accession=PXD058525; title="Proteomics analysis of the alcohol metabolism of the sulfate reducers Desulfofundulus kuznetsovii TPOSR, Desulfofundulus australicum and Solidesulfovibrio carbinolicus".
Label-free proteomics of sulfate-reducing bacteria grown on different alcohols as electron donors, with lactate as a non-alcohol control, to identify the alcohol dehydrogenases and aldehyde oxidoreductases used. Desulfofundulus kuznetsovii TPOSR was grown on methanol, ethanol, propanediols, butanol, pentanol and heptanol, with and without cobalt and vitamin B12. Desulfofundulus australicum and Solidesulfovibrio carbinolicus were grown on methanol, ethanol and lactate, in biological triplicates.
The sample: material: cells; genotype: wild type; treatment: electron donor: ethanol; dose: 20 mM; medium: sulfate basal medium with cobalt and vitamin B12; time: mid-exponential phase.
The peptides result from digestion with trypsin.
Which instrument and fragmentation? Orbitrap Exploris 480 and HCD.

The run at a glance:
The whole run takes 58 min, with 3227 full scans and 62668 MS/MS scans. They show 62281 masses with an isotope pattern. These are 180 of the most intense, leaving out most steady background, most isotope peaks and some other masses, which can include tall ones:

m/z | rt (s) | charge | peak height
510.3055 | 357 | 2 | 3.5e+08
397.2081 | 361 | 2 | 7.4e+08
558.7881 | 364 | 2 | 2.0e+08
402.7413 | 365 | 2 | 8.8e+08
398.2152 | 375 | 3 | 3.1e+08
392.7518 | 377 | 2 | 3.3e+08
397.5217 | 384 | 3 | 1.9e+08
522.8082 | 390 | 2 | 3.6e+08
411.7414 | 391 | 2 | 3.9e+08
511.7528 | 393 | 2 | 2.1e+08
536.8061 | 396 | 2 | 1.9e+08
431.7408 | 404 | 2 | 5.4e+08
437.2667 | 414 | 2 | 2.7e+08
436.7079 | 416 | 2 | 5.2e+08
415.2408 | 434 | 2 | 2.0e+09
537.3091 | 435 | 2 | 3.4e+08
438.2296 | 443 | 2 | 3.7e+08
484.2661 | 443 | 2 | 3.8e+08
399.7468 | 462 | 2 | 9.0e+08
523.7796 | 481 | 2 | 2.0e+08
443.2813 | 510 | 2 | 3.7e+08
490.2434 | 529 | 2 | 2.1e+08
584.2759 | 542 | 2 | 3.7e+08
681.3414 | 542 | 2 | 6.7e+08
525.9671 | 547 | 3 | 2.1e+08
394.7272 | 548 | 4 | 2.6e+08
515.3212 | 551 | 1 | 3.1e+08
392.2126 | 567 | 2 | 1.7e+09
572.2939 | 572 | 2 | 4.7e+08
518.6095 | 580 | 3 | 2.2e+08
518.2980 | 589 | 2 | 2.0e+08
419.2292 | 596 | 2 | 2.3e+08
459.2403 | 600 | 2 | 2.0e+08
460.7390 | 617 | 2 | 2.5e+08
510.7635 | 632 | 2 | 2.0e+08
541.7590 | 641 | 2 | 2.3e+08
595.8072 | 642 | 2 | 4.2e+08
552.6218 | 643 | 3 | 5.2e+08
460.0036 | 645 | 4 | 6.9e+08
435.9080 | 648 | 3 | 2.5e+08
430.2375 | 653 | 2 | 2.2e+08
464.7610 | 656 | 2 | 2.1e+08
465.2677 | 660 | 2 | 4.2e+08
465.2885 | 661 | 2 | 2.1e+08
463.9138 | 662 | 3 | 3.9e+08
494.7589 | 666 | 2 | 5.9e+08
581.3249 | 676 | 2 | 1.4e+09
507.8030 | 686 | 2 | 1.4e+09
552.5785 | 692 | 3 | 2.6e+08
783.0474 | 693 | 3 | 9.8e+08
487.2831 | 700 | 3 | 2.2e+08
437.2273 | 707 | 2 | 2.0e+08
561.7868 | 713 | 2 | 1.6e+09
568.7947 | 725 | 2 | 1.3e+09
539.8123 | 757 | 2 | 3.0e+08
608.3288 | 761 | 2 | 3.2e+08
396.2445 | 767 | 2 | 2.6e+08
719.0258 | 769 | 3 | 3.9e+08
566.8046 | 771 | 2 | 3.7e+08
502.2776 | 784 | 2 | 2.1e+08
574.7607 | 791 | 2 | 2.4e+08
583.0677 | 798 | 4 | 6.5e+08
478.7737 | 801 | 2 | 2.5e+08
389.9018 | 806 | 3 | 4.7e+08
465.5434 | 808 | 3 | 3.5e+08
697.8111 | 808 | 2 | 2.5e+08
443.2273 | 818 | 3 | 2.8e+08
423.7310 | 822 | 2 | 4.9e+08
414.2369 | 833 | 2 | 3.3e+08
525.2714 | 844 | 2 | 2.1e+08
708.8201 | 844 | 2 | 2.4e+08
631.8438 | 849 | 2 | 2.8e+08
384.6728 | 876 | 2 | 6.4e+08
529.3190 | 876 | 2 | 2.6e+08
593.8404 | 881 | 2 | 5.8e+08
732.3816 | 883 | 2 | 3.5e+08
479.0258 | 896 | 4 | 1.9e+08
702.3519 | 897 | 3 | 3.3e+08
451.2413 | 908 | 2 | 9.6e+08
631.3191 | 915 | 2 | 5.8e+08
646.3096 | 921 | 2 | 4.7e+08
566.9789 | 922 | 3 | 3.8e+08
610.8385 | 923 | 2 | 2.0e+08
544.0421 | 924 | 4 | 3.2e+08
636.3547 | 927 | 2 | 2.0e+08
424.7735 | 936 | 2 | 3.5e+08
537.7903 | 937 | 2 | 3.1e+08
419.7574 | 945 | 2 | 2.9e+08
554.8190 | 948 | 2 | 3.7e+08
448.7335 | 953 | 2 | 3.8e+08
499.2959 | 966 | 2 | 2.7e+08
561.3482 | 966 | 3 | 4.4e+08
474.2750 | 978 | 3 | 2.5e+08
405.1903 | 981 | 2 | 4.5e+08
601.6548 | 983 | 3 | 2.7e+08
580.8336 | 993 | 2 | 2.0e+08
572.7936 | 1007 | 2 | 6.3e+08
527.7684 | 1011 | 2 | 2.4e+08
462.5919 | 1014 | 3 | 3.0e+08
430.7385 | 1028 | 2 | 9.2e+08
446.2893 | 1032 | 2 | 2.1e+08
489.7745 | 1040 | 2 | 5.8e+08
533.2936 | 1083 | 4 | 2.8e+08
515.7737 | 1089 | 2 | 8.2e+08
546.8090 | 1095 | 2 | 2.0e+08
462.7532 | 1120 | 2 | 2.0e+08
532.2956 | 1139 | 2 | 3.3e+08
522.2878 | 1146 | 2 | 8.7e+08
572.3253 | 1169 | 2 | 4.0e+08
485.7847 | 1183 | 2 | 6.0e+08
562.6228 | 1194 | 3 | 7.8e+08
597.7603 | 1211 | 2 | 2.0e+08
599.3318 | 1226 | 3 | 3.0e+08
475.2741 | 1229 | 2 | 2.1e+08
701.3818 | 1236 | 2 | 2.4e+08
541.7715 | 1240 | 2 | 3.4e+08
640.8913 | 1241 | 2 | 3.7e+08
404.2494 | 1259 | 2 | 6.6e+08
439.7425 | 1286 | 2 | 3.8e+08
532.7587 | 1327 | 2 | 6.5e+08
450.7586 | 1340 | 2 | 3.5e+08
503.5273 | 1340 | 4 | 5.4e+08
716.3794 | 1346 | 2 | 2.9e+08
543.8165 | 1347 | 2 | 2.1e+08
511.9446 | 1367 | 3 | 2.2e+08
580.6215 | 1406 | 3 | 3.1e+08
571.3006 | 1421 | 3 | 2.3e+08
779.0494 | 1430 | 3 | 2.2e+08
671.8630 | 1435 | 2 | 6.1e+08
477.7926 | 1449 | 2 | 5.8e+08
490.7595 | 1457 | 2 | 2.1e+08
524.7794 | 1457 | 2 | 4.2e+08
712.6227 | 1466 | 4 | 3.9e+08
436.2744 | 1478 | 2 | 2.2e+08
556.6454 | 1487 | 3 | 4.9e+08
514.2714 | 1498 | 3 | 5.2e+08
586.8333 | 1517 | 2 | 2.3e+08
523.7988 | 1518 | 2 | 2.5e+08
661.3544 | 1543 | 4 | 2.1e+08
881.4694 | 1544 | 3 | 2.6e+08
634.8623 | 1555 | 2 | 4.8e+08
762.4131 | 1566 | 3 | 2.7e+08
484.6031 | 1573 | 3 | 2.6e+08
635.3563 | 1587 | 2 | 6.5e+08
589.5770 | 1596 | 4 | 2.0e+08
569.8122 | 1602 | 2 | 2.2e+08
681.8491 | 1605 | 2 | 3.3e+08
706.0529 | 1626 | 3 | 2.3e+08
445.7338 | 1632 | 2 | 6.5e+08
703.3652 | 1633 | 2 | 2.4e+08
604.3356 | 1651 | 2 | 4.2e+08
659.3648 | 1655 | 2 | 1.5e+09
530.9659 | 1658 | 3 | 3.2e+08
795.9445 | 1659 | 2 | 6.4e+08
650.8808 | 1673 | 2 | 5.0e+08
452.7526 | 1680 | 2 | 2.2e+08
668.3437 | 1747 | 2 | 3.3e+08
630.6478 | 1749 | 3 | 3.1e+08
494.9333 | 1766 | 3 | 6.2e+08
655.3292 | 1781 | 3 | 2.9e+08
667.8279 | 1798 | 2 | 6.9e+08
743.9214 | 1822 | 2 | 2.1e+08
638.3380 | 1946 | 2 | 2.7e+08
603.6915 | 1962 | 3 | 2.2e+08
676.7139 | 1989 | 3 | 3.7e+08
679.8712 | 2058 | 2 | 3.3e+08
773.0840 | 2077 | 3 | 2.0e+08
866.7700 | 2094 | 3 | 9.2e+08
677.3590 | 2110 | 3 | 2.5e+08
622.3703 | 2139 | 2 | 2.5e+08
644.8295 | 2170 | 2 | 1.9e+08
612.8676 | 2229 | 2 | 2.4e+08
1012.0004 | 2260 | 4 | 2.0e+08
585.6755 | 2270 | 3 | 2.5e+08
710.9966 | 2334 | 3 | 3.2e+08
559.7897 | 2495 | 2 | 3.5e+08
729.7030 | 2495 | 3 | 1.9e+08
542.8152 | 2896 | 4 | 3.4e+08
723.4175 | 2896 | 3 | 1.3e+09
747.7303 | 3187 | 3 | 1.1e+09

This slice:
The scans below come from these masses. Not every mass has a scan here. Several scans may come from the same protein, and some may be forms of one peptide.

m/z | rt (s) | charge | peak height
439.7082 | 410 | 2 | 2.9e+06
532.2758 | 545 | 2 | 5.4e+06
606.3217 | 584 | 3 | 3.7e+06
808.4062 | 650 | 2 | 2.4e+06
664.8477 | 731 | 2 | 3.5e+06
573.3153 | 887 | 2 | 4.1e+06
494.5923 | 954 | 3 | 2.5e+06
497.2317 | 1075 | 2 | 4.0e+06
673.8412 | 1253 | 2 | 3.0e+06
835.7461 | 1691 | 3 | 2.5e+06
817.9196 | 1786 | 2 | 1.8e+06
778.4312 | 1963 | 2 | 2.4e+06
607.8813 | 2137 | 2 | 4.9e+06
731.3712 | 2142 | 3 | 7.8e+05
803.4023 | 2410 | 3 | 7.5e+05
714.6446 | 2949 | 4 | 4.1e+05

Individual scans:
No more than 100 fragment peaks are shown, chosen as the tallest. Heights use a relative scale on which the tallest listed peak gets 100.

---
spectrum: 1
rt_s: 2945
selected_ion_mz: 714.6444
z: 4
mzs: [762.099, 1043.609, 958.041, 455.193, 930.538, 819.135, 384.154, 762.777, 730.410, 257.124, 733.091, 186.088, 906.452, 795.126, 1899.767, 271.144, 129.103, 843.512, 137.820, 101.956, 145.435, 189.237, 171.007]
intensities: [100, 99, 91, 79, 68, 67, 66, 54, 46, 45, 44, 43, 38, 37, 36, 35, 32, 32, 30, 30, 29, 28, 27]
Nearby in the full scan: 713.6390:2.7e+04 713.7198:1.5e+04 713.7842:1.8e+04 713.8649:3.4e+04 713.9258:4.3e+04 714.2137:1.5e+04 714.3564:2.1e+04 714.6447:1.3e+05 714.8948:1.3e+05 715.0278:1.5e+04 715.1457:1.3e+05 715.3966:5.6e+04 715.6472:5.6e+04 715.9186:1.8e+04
Ions assigned: 186.088 int(GQ); 257.124 int(GQA); 271.144 int(AQA); 384.154 b4-18; 455.193 b5-18; 730.410 y6; 762.099 y22^3; 795.126 y23^3; 930.538 y8; 958.041 y18^2; 1043.609 y9
Best match: ESGQAVAQAVGAMKDIAGKISIIEEIAR, uncertain, 60%
Protein: Methyl-accepting chemotaxis protein (C3Y92_08820, A0A4P6HJM6, Solidesulfovibrio carbinolicus), if the peptide is right

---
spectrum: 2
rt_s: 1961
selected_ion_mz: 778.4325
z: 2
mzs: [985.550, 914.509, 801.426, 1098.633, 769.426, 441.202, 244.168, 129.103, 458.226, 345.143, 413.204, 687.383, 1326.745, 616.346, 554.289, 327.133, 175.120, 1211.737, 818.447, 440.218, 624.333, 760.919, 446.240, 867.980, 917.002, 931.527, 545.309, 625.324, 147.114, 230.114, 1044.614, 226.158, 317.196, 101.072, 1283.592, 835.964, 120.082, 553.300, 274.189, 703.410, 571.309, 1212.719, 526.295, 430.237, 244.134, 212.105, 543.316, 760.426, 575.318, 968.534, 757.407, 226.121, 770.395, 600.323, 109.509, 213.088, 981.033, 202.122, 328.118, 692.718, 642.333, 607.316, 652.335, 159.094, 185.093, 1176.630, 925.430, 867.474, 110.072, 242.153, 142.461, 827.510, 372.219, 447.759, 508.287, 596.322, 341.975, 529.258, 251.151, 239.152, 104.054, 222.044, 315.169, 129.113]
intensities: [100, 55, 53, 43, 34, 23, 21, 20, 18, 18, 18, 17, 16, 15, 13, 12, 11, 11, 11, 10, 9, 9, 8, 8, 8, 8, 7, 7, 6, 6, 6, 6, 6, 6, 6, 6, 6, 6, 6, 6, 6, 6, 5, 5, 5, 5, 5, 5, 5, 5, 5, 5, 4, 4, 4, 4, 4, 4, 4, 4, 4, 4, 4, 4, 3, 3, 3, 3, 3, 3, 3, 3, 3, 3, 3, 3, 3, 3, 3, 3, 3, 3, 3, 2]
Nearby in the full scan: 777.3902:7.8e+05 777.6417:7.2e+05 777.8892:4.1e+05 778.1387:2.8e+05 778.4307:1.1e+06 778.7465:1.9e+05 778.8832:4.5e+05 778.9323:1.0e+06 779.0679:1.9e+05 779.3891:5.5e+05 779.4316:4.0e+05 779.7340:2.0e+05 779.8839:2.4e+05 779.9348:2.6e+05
Ions assigned: 101.072 a1; 129.113 imm(R); 175.120 y1; 202.122 a2; 212.105 b2-18; 213.088 b2-17; 230.114 b2; 242.153 int(AAV); 317.196 y3; 327.133 b3-18; 328.118 b3-17; 345.143 b3; 440.218 b4-18; 441.202 b4-17; 446.240 y4; 458.226 b4; 543.316 a5; 545.309 y5; 553.300 b5-18; 554.289 b5-17; 571.309 b5; 616.346 y6; 624.333 b6-18; 625.324 b6-17; 687.383 y7; 769.426 p-18^2; 801.426 y8; 914.509 y9; 985.550 y10; 1098.633 y11; 1326.745 y13
Best match: QTDLLALNAAVEAAR, secure, 99%
Protein: Methyl-accepting chemotaxis protein (C3Y92_08820, A0A4P6HJM6, Solidesulfovibrio carbinolicus)
Probably co-isolated: WADKVGGDISIM[+15.9949]LLDKASLER/3 at m/z 778.42, with 575.318 y5; 703.410 y6; 818.447 y7; 931.527 y8; 1044.614 y9

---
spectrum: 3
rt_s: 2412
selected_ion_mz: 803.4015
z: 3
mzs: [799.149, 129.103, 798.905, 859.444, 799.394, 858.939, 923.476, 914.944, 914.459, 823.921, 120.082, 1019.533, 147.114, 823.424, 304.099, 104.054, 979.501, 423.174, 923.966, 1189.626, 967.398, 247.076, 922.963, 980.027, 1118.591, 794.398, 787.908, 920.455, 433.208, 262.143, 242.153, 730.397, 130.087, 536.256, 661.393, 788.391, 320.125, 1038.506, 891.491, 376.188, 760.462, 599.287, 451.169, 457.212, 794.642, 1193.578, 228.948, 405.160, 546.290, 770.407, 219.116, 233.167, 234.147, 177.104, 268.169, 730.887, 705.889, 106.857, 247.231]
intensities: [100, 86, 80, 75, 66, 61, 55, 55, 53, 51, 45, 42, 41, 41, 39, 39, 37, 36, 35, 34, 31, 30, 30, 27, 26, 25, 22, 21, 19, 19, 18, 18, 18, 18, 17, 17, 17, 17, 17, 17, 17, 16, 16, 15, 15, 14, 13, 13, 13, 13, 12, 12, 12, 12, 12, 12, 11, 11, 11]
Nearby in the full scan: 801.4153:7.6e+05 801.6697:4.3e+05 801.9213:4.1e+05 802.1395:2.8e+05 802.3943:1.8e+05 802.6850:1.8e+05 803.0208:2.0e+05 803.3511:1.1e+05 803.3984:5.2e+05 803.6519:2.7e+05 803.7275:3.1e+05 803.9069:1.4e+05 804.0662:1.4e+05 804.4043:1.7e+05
Ions assigned: 104.054 imm(M); 120.082 imm(F); 129.103 y1-18; 130.087 y1-17; 147.114 y1; 242.153 int(AAV); 247.076 b2; 262.143 y2; 304.099 b3; 320.125 int(DGF); 423.174 a4; 451.169 b4; 546.290 y6; 730.397 y15^2; 787.908 y16^2; 823.424 y17^2; 823.921 y17^2 isotope; 858.939 y18^2; 859.444 y18^2 isotope; 914.459 y19-17^2; 920.455 y9; 922.963 y19^2; 979.501 y20^2; 1019.533 y10; 1038.506 b21^2; 1118.591 y11; 1189.626 y12
Best match: MDGFLQAADAQAAVVKDMAAAADK, probable, 90%
Protein: Methyl-accepting chemotaxis protein (C3Y92_08820, A0A4P6HJM6, Solidesulfovibrio carbinolicus)

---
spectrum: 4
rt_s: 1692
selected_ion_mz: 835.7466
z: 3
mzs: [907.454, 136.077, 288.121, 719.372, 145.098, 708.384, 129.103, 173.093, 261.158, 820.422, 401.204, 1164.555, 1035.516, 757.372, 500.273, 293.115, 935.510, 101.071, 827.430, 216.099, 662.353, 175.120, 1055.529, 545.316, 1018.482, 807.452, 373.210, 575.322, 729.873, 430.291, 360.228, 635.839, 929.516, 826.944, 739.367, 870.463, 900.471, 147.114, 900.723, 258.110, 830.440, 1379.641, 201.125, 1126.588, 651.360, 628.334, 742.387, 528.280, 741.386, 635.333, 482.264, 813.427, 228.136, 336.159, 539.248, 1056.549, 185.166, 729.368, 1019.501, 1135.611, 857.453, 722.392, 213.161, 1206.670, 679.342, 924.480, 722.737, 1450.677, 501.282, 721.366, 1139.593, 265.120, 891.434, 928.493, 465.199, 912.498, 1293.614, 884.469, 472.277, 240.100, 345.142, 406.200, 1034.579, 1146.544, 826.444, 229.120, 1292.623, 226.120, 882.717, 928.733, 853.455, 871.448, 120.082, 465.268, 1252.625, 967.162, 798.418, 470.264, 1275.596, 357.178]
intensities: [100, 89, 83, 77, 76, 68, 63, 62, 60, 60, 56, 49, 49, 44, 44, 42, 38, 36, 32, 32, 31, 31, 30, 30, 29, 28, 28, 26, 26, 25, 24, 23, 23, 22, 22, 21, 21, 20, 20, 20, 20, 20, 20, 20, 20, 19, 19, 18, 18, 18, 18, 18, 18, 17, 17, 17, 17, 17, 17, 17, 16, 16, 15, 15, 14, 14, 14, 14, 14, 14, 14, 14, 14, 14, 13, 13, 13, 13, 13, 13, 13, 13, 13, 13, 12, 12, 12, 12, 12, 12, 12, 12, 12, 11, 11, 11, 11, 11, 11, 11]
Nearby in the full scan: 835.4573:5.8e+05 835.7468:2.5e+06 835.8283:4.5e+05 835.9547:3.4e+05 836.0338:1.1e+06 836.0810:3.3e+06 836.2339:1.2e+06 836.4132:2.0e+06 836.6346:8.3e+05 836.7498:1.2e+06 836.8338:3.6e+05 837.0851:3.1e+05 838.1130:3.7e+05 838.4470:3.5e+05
Ions assigned: 101.071 imm(Q); 129.103 y1-18; 145.098 a2; 147.114 y1; 173.093 b2; 185.166 int(LV-28); 201.125 int(DL-28); 213.161 int(LV); 216.099 int(SQ); 228.136 int(VQ); 229.120 int(DL); 240.100 int(QE-18); 258.110 int(QE); 261.158 y2; 288.121 b3; 345.142 int(SQE); 357.178 int(VQE); 360.228 y3; 373.210 a4; 401.204 b4; 470.264 int(LVQE); 472.277 a5; 482.264 b5-18; 500.273 b5; 575.322 y5; 628.334 b6; 662.353 y6; 719.372 y7; 739.367 b7-18; 757.372 b7; 820.422 y8; 870.463 b8; 907.454 y9; 1018.482 y10-17; 1035.516 y10; 1055.529 b10; 1126.588 b11; 1146.544 y11-18; 1164.555 y11; 1275.596 y12-17; 1292.623 y12; 1379.641 y13; 1450.677 y14
Best match: TADLVQEINAASQEQSTGSSQVNK, secure, 99%
Protein: Methyl-accepting chemotaxis protein (C3Y92_08820, A0A4P6HJM6, Solidesulfovibrio carbinolicus)

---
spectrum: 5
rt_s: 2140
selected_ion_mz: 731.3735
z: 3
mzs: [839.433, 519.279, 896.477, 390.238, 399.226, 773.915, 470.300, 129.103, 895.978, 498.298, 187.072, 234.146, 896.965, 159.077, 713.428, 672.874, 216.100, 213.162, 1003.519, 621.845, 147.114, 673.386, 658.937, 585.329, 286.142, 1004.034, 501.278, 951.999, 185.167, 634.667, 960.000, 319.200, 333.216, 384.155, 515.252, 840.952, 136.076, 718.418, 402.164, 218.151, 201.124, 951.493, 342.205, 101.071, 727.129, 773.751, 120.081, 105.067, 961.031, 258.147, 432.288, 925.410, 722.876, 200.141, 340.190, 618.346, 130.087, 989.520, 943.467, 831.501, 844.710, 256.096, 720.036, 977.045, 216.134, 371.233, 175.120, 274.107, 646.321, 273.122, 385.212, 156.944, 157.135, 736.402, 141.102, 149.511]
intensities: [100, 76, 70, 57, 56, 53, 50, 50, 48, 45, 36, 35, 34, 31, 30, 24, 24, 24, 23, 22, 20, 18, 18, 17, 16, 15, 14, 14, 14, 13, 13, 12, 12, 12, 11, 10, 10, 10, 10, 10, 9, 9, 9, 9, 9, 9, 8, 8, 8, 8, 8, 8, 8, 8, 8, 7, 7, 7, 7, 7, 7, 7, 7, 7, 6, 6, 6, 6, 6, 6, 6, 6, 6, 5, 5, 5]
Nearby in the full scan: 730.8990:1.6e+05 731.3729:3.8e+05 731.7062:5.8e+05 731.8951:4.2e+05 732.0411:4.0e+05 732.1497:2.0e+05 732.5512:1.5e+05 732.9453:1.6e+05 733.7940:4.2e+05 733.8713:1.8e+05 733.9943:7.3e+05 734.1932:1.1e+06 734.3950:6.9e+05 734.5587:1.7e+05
Ions assigned: 101.071 imm(Q); 129.103 y1-18; 130.087 y1-17; 147.114 y1; 159.077 a2; 187.072 b2; 200.141 y2-18; 201.124 y2-17; 218.151 y2; 256.096 b3-18; 274.107 b3; 319.200 y3; 384.155 b4-18; 402.164 b4; 432.288 y4; 515.252 b5; 672.874 y13^2; 773.915 y15^2; 839.433 y16^2; 895.978 y17^2; 896.477 y17^2 isotope; 951.493 y18-17^2; 951.999 y18-17^2 isotope; 960.000 y18^2; 1003.519 y19^2
Best match: DASQLMSDAGDRSLLAEITAK, secure, 99%
Protein: Methyl-accepting chemotaxis protein (C3Y92_08820, A0A4P6HJM6, Solidesulfovibrio carbinolicus)

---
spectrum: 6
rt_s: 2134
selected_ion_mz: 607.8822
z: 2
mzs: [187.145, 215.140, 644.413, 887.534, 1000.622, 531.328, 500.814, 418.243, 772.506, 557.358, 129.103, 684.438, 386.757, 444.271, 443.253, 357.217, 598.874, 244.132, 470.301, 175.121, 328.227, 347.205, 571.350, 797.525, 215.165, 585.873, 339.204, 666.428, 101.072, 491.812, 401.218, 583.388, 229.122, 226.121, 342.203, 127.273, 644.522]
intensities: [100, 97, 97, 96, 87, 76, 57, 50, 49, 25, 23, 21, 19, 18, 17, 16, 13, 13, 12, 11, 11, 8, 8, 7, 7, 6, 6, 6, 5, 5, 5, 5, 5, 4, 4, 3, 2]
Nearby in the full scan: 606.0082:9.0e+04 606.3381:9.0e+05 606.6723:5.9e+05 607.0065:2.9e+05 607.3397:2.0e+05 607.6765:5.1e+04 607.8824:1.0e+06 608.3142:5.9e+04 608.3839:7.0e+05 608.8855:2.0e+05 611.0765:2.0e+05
Ions assigned: 175.121 y1; 187.145 a2; 215.140 b2; 229.122 int(LD); 244.132 int(DK); 328.227 b3; 342.203 int(LLD); 347.205 y3; 357.217 int(LDK); 386.757 y7^2; 401.218 y4-17; 418.243 y4; 443.253 b4; 444.271 y8^2; 470.301 b9^2; 491.812 y9-18^2; 500.814 y9^2; 531.328 y5; 557.358 y10^2; 571.350 b5; 598.874 p-18^2; 644.413 y6; 666.428 b6-18; 684.438 b6; 772.506 y7; 797.525 b7; 887.534 y8; 1000.622 y9
Best match: TLLDKLIAATR, secure, 99%
Protein: Methyl-accepting chemotaxis protein (C3Y92_08820, A0A4P6HJM6, Solidesulfovibrio carbinolicus)

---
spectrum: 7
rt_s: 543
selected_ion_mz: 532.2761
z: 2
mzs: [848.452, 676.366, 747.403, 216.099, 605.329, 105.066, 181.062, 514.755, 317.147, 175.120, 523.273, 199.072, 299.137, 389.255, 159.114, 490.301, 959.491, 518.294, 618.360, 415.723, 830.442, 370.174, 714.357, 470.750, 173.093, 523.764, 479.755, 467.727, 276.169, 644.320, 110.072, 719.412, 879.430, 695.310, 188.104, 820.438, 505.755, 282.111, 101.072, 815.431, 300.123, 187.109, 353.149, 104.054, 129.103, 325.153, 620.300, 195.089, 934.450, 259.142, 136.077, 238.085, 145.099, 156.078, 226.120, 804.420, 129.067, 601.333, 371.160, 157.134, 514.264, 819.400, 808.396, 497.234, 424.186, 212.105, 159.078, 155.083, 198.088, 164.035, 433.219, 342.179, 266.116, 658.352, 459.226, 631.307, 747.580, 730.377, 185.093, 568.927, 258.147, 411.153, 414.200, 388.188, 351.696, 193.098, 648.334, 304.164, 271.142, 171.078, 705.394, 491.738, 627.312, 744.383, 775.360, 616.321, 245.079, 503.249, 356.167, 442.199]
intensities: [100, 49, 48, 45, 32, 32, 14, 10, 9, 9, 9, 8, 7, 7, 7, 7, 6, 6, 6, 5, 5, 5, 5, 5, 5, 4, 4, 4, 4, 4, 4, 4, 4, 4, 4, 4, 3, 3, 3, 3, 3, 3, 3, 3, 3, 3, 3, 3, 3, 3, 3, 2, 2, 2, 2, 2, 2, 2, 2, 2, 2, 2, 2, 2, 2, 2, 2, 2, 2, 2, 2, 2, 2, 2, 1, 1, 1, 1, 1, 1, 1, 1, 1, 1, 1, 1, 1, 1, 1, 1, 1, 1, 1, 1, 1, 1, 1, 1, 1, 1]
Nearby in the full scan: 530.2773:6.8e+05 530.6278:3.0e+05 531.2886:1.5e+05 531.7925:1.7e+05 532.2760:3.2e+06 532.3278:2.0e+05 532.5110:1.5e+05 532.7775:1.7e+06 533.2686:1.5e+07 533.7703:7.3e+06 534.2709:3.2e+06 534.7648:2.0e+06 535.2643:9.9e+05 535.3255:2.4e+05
Ions assigned: 101.072 imm(Q); 145.099 int(TA-28); 155.083 int(TA-18); 159.078 int(AS); 173.093 int(TA); 175.120 y1; 188.104 a2; 198.088 b2-18; 199.072 b2-17; 216.099 b2; 259.142 y2-17; 276.169 y2; 299.137 b3-18; 300.123 b3-17; 317.147 b3; 370.174 b4-18; 371.160 b4-17; 388.188 b4; 389.255 y3; 415.723 y8-18^2; 442.199 b5-17; 459.226 b5; 479.755 y9-18^2; 518.294 y4; 523.273 p-18^2; 523.764 p-17^2; 605.329 y5; 658.352 y6-18; 676.366 y6; 730.377 y7-17; 747.403 y7; 830.442 y8-18; 848.452 y8; 959.491 y9-17
Best match: SQTAASEITR, secure, 99%
Protein: Methyl-accepting chemotaxis protein (C3Y92_08820, A0A4P6HJM6, Solidesulfovibrio carbinolicus)
Probably co-isolated: RFEPNMAQSDRDK/3 at m/z 531.92, with 433.219 b3; 620.300 y5; 644.320 b5; 775.360 b6; 819.400 y7

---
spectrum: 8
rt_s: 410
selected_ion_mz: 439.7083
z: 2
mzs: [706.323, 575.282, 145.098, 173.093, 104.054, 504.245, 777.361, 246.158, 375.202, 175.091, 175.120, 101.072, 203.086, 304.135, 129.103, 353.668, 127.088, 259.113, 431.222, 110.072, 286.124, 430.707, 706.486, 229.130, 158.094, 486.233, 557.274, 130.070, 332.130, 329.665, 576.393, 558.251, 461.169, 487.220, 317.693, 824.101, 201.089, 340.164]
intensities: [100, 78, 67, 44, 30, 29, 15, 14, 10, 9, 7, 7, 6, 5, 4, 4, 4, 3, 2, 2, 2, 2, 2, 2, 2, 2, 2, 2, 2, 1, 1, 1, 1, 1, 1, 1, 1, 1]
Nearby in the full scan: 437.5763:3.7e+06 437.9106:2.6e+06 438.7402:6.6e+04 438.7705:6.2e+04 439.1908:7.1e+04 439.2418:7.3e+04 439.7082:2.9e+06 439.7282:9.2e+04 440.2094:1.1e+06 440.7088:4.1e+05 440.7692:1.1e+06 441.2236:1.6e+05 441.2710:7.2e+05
Ions assigned: 104.054 imm(M); 145.098 a2; 158.094 y1-17; 173.093 b2; 175.091 int(AM-28); 175.120 y1; 201.089 int(AE); 203.086 int(AM); 229.130 y2-17; 246.158 y2; 286.124 b3-18; 304.135 b3; 332.130 int(MAE); 353.668 y6^2; 375.202 y3; 430.707 p-18^2; 486.233 y4-18; 487.220 y4-17; 504.245 y4; 557.274 y5-18; 558.251 y5-17; 575.282 y5; 706.323 y6; 777.361 y7
Best match: TAMAEEAR, secure, 99%
Protein: Methyl-accepting chemotaxis protein (C3Y92_08820, A0A4P6HJM6, Solidesulfovibrio carbinolicus)

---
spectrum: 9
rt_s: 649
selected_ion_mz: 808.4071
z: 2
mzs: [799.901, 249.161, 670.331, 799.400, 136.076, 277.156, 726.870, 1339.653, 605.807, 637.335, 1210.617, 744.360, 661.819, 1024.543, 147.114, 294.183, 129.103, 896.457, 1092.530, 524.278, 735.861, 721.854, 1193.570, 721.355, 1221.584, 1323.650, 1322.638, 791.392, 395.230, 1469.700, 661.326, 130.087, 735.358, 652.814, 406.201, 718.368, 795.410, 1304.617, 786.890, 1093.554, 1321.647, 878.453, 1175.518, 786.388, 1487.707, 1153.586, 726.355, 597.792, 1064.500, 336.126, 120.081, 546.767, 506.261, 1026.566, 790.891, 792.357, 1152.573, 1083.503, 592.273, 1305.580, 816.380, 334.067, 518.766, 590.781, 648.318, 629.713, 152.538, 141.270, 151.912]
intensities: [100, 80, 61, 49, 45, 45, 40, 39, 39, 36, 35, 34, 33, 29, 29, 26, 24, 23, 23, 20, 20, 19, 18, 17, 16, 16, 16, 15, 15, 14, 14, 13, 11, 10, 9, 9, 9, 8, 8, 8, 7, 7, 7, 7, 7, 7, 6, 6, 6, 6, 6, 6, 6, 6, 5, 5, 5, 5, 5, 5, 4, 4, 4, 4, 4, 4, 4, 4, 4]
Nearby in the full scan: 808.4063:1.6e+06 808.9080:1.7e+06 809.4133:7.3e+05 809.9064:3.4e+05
Ions assigned: 120.081 imm(F); 129.103 y1-18; 130.087 y1-17; 136.076 imm(Y); 147.114 y1; 249.161 a2; 277.156 b2; 294.183 y2; 395.230 y3; 406.201 b3; 506.261 y4-18; 524.278 y4; 546.767 b9^2; 592.273 b5; 605.807 y10^2; 652.814 b11-18^2; 661.326 y11-18^2; 661.819 b11^2; 670.331 y11^2; 718.368 y12-17^2; 726.355 b12-18^2; 726.870 y12^2; 735.358 b12^2; 795.410 y6; 799.400 p-18^2; 799.901 p-17^2; 878.453 y7-18; 896.457 y7; 1024.543 y8; 1092.530 b9; 1153.586 y9; 1193.570 y10-17; 1210.617 y10; 1221.584 b10; 1304.617 b11-18; 1305.580 b11-17; 1321.647 y11-18; 1322.638 b11; 1323.650 b11 isotope; 1339.653 y11; 1469.700 b12
Best match: YLEGEKTRDETFK, secure, 99%
Protein: Methyl-accepting chemotaxis protein (C3Y92_08820, A0A4P6HJM6, Solidesulfovibrio carbinolicus)

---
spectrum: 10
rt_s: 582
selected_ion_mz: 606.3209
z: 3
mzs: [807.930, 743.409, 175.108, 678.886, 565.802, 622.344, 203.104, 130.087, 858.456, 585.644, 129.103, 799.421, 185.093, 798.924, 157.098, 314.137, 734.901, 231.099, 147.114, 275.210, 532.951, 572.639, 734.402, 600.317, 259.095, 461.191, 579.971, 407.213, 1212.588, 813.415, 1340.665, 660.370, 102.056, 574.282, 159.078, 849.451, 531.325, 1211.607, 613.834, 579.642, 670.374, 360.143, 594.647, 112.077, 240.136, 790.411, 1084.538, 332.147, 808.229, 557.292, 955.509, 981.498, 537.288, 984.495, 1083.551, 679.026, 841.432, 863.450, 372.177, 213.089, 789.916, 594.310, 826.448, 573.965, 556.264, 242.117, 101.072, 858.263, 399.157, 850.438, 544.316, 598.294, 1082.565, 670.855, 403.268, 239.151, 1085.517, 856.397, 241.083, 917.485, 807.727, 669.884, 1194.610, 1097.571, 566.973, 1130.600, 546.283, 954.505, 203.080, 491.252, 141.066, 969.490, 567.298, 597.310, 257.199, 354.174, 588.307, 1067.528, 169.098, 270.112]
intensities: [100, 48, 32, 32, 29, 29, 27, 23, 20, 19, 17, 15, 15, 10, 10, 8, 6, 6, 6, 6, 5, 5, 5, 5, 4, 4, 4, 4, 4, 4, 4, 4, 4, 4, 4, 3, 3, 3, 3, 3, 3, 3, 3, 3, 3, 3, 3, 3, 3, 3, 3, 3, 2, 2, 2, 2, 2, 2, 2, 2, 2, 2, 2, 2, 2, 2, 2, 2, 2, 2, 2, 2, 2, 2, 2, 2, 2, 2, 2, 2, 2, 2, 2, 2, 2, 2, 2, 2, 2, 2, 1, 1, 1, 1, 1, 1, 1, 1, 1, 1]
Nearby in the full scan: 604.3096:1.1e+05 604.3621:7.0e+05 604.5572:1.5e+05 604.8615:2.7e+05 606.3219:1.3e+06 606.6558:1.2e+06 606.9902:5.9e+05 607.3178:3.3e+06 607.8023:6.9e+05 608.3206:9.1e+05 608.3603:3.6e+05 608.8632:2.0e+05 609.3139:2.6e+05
Ions assigned: 101.072 imm(Q); 102.056 imm(E); 129.103 y1-18; 130.087 y1-17; 147.114 y1; 175.108 a2; 185.093 b2-18; 203.104 b2; 213.089 int(TE-18); 231.099 int(TE); 241.083 int(EE-18); 257.199 y2-18; 259.095 int(EE); 275.210 y2; 314.137 b3-18; 332.147 b3; 360.143 int(TEE); 372.177 int(EEL); 403.268 y3; 461.191 b4; 531.325 y4; 537.288 y8^2; 556.264 b5-18; 557.292 y9-17^2; 565.802 y9^2; 572.639 y14^3; 600.317 p-18^3; 613.834 y10-17^2; 622.344 y10^2; 660.370 y5; 669.884 y11-18^2; 670.374 y11-17^2; 678.886 y11^2; 734.402 y12-18^2; 734.901 y12-17^2; 743.409 y12^2; 798.924 y13-18^2; 799.421 y13-17^2; 807.930 y13^2; 849.451 y14-18^2; 858.456 y14^2; 1130.600 y9
Best match: TTEELLGRQEEQQKK, secure, 99%
Protein: Methyl-accepting chemotaxis protein (C3Y92_08820, A0A4P6HJM6, Solidesulfovibrio carbinolicus)

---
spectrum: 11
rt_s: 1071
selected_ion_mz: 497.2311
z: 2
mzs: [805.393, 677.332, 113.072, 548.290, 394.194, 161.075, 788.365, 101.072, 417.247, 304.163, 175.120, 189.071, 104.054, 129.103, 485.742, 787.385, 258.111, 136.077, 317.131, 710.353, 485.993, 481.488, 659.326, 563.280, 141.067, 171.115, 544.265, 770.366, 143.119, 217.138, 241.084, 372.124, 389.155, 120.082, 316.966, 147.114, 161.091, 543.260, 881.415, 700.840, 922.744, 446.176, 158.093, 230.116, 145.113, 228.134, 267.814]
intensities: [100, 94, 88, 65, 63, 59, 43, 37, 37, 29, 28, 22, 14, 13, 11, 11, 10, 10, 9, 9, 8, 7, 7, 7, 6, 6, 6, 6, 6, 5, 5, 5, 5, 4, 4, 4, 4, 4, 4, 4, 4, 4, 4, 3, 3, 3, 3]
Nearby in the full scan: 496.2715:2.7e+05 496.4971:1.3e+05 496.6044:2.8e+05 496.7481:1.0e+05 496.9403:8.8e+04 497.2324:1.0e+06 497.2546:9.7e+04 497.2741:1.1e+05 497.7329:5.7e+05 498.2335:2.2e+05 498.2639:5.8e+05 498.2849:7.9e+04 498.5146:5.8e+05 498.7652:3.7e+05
Ions assigned: 101.072 imm(Q); 104.054 imm(M); 158.093 y1-17; 161.075 a2; 175.120 y1; 189.071 b2; 230.116 int(QE-28); 258.111 int(QE); 304.163 y2; 317.131 b3; 394.194 y6-18^2; 417.247 y3; 446.176 b4; 548.290 y4; 659.326 y5-18; 677.332 y5; 787.385 y6-18; 788.365 y6-17; 805.393 y6
Best match: GMQEMIER, secure, 99%
Protein: Methyl-accepting chemotaxis protein (C3Y92_08820, A0A4P6HJM6, Solidesulfovibrio carbinolicus)

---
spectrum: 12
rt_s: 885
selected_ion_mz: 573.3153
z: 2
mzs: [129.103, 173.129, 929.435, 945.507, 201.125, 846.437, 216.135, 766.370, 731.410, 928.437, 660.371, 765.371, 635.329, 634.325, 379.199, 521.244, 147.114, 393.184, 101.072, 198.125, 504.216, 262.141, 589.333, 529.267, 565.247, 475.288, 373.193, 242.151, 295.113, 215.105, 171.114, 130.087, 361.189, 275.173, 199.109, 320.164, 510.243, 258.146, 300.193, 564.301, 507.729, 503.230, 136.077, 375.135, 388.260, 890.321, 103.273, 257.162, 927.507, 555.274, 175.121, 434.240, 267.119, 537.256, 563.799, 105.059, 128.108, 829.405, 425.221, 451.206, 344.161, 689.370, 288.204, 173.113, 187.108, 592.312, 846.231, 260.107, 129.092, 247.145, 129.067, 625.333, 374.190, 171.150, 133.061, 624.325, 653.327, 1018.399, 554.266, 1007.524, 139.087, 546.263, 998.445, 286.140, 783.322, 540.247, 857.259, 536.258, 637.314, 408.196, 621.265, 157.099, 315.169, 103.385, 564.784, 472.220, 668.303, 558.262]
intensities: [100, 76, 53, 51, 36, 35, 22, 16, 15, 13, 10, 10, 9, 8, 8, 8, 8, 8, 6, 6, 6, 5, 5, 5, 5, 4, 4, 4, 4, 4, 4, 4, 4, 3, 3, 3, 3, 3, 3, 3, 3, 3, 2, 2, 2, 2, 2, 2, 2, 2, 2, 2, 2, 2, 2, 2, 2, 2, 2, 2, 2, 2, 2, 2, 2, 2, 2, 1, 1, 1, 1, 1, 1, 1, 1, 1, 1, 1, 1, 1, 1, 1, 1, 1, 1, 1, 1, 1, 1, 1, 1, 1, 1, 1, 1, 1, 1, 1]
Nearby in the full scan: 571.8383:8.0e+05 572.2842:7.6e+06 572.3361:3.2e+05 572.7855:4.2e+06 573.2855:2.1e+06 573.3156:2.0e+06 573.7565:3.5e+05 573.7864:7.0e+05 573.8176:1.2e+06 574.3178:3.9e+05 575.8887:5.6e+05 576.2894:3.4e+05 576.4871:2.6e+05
Ions assigned: 101.072 imm(Q); 129.103 y1-18; 130.087 y1-17; 147.114 y1; 173.129 a2; 201.125 b2; 257.162 y2-18; 258.146 y2-17; 275.173 y2; 286.140 int(VDA); 300.193 b3; 315.169 int(NSL); 344.161 int(AANS); 388.260 y3; 475.288 y4; 589.333 y5; 653.327 b7-18; 660.371 y6; 731.410 y7; 829.405 y8-17; 846.437 y8; 945.507 y9
Best match: TVVDAANSLQK, secure, 99%
Protein: Methyl-accepting chemotaxis protein (C3Y92_08820, A0A4P6HJM6, Solidesulfovibrio carbinolicus)
Probably co-isolated: SKYMIQMDK/2 at m/z 572.28, with 216.135 b2; 262.141 y2; 379.199 b3; 393.184 y3; 510.243 b4; 521.244 y4; 634.325 y5; 765.371 y6; 928.437 y7

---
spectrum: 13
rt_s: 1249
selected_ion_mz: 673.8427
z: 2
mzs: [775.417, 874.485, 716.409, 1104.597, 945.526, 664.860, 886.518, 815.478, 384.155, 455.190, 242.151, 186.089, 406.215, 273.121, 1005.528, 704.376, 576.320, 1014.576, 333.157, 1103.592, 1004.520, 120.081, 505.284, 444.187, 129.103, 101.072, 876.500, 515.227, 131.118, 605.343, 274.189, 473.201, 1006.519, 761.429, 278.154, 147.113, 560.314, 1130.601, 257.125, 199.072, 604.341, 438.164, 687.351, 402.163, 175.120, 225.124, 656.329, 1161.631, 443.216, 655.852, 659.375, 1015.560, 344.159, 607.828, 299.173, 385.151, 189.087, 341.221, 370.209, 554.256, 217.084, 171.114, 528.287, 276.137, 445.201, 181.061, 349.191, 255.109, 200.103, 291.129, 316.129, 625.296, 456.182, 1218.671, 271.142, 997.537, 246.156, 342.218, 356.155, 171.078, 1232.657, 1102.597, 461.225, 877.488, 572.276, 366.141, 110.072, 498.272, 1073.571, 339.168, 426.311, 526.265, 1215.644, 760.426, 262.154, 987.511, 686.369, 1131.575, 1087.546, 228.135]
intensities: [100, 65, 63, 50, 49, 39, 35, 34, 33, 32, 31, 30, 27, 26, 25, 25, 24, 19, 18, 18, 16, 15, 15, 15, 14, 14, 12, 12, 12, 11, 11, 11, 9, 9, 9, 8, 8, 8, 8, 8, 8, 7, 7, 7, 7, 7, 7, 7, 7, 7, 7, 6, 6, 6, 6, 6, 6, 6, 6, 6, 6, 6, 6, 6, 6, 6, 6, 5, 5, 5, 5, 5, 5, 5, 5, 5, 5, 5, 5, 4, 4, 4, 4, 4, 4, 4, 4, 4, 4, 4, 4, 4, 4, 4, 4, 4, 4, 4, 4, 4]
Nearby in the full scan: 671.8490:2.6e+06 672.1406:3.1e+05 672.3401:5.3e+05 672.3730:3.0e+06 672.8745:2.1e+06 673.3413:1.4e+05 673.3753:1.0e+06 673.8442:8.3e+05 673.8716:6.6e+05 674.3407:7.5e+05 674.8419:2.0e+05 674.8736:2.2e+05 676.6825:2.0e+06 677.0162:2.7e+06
Ions assigned: 101.072 imm(Q); 129.103 y1-18; 147.113 y1; 189.087 a2; 199.072 b2-18; 217.084 b2; 228.135 int(AVG); 242.151 int(AVA); 255.109 int(SGQ-18); 257.125 int(GQA); 271.142 int(AQA); 273.121 int(SGQ); 278.154 y2; 299.173 int(QAV); 344.159 int(SGQA); 349.191 y3; 370.209 int(QAVA); 384.155 b4-18; 402.163 b4; 406.215 y4; 455.190 b5-18; 473.201 b5; 505.284 y5; 554.256 b6-18; 572.276 b6; 576.320 y6; 625.296 b7-18; 687.351 y7-17; 704.376 y7; 775.417 y8; 874.485 y9; 945.526 y10; 1073.571 y11; 1130.601 y12
Best match: ESGQAVAQAVGAMK, secure, 99%
Protein: Methyl-accepting chemotaxis protein (C3Y92_08820, A0A4P6HJM6, Solidesulfovibrio carbinolicus)

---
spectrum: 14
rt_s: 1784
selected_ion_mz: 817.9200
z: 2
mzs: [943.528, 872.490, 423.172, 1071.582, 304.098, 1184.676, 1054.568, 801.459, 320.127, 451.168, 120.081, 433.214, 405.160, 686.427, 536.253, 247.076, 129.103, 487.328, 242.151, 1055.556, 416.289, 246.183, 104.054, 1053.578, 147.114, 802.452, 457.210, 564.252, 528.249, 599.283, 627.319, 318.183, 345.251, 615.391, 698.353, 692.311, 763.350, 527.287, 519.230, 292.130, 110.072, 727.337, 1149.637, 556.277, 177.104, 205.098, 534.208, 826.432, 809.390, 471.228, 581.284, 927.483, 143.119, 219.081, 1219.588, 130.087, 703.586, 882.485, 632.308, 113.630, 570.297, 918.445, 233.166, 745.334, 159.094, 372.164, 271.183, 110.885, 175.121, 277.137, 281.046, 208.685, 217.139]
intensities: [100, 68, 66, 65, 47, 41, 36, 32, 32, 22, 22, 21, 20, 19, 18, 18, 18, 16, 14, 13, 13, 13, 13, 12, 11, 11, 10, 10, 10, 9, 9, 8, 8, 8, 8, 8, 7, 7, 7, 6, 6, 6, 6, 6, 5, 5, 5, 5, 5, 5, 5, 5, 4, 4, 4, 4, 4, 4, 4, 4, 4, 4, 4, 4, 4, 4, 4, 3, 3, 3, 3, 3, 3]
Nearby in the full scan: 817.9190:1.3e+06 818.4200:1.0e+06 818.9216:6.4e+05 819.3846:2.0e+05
Relative to scan 3, the neutral mass is about 773.36 Da lighter. The peaks in common include scan 3's b2, b3, b4 and y1. Moved by the same mass: that scan's y10 to 246.183 (y2 here).
Ions assigned: 104.054 imm(M); 120.081 imm(F); 129.103 y1-18; 130.087 y1-17; 147.114 y1; 177.104 int(GF-28); 205.098 int(GF); 219.081 a2; 242.151 int(LQ); 246.183 y2; 247.076 b2; 304.098 b3; 318.183 int(GFL); 320.127 int(DGF); 345.251 y3; 416.289 y4; 423.172 a4; 433.214 int(DGFL); 451.168 b4; 487.328 y5; 527.287 y11-18^2; 536.253 a5; 564.252 b5; 615.391 y6; 686.427 y7; 692.311 b6; 745.334 b7-18; 763.350 b7; 801.459 y8; 872.490 y9; 943.528 y10; 1053.578 y11-18; 1054.568 y11-17; 1071.582 y11; 1184.676 y12
Best match: MDGFLQAADAQAAVVK, secure, 99%
Protein: Methyl-accepting chemotaxis protein (C3Y92_08820, A0A4P6HJM6, Solidesulfovibrio carbinolicus)

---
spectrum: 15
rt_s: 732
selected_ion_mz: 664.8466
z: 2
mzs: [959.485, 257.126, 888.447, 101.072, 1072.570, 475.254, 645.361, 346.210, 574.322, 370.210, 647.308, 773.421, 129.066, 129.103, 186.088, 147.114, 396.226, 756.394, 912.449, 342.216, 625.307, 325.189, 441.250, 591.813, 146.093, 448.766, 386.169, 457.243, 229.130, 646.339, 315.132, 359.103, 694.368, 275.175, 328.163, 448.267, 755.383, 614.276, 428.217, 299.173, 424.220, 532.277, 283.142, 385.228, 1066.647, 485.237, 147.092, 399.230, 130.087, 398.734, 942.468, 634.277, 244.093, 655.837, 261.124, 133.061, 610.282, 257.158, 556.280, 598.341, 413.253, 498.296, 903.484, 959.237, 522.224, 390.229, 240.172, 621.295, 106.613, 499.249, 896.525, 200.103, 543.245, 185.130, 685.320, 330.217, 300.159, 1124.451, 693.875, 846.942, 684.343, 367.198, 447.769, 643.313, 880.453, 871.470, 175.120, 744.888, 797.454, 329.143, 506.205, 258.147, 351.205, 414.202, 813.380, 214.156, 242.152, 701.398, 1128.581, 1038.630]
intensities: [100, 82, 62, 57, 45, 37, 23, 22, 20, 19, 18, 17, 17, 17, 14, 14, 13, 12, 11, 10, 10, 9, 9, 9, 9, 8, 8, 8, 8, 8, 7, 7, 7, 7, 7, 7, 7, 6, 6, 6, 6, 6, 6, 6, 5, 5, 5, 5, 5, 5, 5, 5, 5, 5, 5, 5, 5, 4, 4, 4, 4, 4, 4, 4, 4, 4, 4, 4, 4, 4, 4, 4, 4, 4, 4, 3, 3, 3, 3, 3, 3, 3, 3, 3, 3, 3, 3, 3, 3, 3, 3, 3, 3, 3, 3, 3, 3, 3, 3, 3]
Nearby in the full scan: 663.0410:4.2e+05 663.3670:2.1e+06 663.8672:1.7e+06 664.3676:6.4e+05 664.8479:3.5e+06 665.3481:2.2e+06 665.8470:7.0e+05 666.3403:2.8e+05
Ions assigned: 101.072 a2; 129.066 b2; 129.103 y1-18; 130.087 y1-17; 147.114 y1; 185.130 int(LA); 186.088 int(GQ); 200.103 int(QA); 214.156 int(QL-28); 229.130 a3; 242.152 int(QL); 244.093 int(DQ); 257.126 b3; 258.147 y2-17; 275.175 y2; 299.173 int(GQL); 300.159 int(LAD); 315.132 int(ADQ); 342.216 a4; 346.210 y3; 370.210 b4; 386.169 int(ADQA); 413.253 a5; 414.202 int(DQAV); 424.220 b5-17; 428.217 int(QLAD); 441.250 b5; 457.243 y4-18; 475.254 y4; 556.280 b6; 574.322 y5; 591.813 y11-18^2; 645.361 y6; 655.837 p-18^2; 756.394 y7-17; 773.421 y7; 888.447 y8; 959.485 y9; 1072.570 y10
Best match: AGQLADQAVEAQK, secure, 99%
Protein: Methyl-accepting chemotaxis protein (C3Y92_08820, A0A4P6HJM6, Solidesulfovibrio carbinolicus)

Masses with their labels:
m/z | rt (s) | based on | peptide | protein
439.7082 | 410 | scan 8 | TAMAEEAR | Methyl-accepting chemotaxis protein (A0A4P6HJM6)
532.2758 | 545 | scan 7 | SQTAASEITR | Methyl-accepting chemotaxis protein (A0A4P6HJM6)
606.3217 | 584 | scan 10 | TTEELLGRQEEQQKK | Methyl-accepting chemotaxis protein (A0A4P6HJM6)
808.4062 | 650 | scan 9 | YLEGEKTRDETFK | Methyl-accepting chemotaxis protein (A0A4P6HJM6)
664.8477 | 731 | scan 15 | AGQLADQAVEAQK | Methyl-accepting chemotaxis protein (A0A4P6HJM6)
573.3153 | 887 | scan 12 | TVVDAANSLQK | Methyl-accepting chemotaxis protein (A0A4P6HJM6)
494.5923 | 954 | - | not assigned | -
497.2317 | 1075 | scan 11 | GMQEMIER | Methyl-accepting chemotaxis protein (A0A4P6HJM6)
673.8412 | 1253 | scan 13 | ESGQAVAQAVGAMK | Methyl-accepting chemotaxis protein (A0A4P6HJM6)
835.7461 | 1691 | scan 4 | TADLVQEINAASQEQSTGSSQVNK | Methyl-accepting chemotaxis protein (A0A4P6HJM6)
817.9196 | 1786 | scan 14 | MDGFLQAADAQAAVVK | Methyl-accepting chemotaxis protein (A0A4P6HJM6)
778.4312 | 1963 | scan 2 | QTDLLALNAAVEAAR | Methyl-accepting chemotaxis protein (A0A4P6HJM6)
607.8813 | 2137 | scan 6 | TLLDKLIAATR | Methyl-accepting chemotaxis protein (A0A4P6HJM6)
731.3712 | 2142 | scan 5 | DASQLMSDAGDRSLLAEITAK | Methyl-accepting chemotaxis protein (A0A4P6HJM6)
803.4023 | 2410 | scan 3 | MDGFLQAADAQAAVVKDMAAAADK | Methyl-accepting chemotaxis protein (A0A4P6HJM6)
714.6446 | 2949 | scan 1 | ESGQAVAQAVGAMKDIAGKISIIEEIAR (uncertain) | Methyl-accepting chemotaxis protein (A0A4P6HJM6), if the peptide is right

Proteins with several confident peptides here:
- Scans 2, 3, 4, 5, 6, 7, 8, 9, 10, 11, 12, 13, 14 and 15: 14 peptides of Methyl-accepting chemotaxis protein (C3Y92_08820, A0A4P6HJM6, Solidesulfovibrio carbinolicus). These scans cover residues 119-157, 207-238, 246-290, 394-401, 478-491, 506-520, 542-551 and 577-600 of its 697 residues. Scan 1 may belong here too.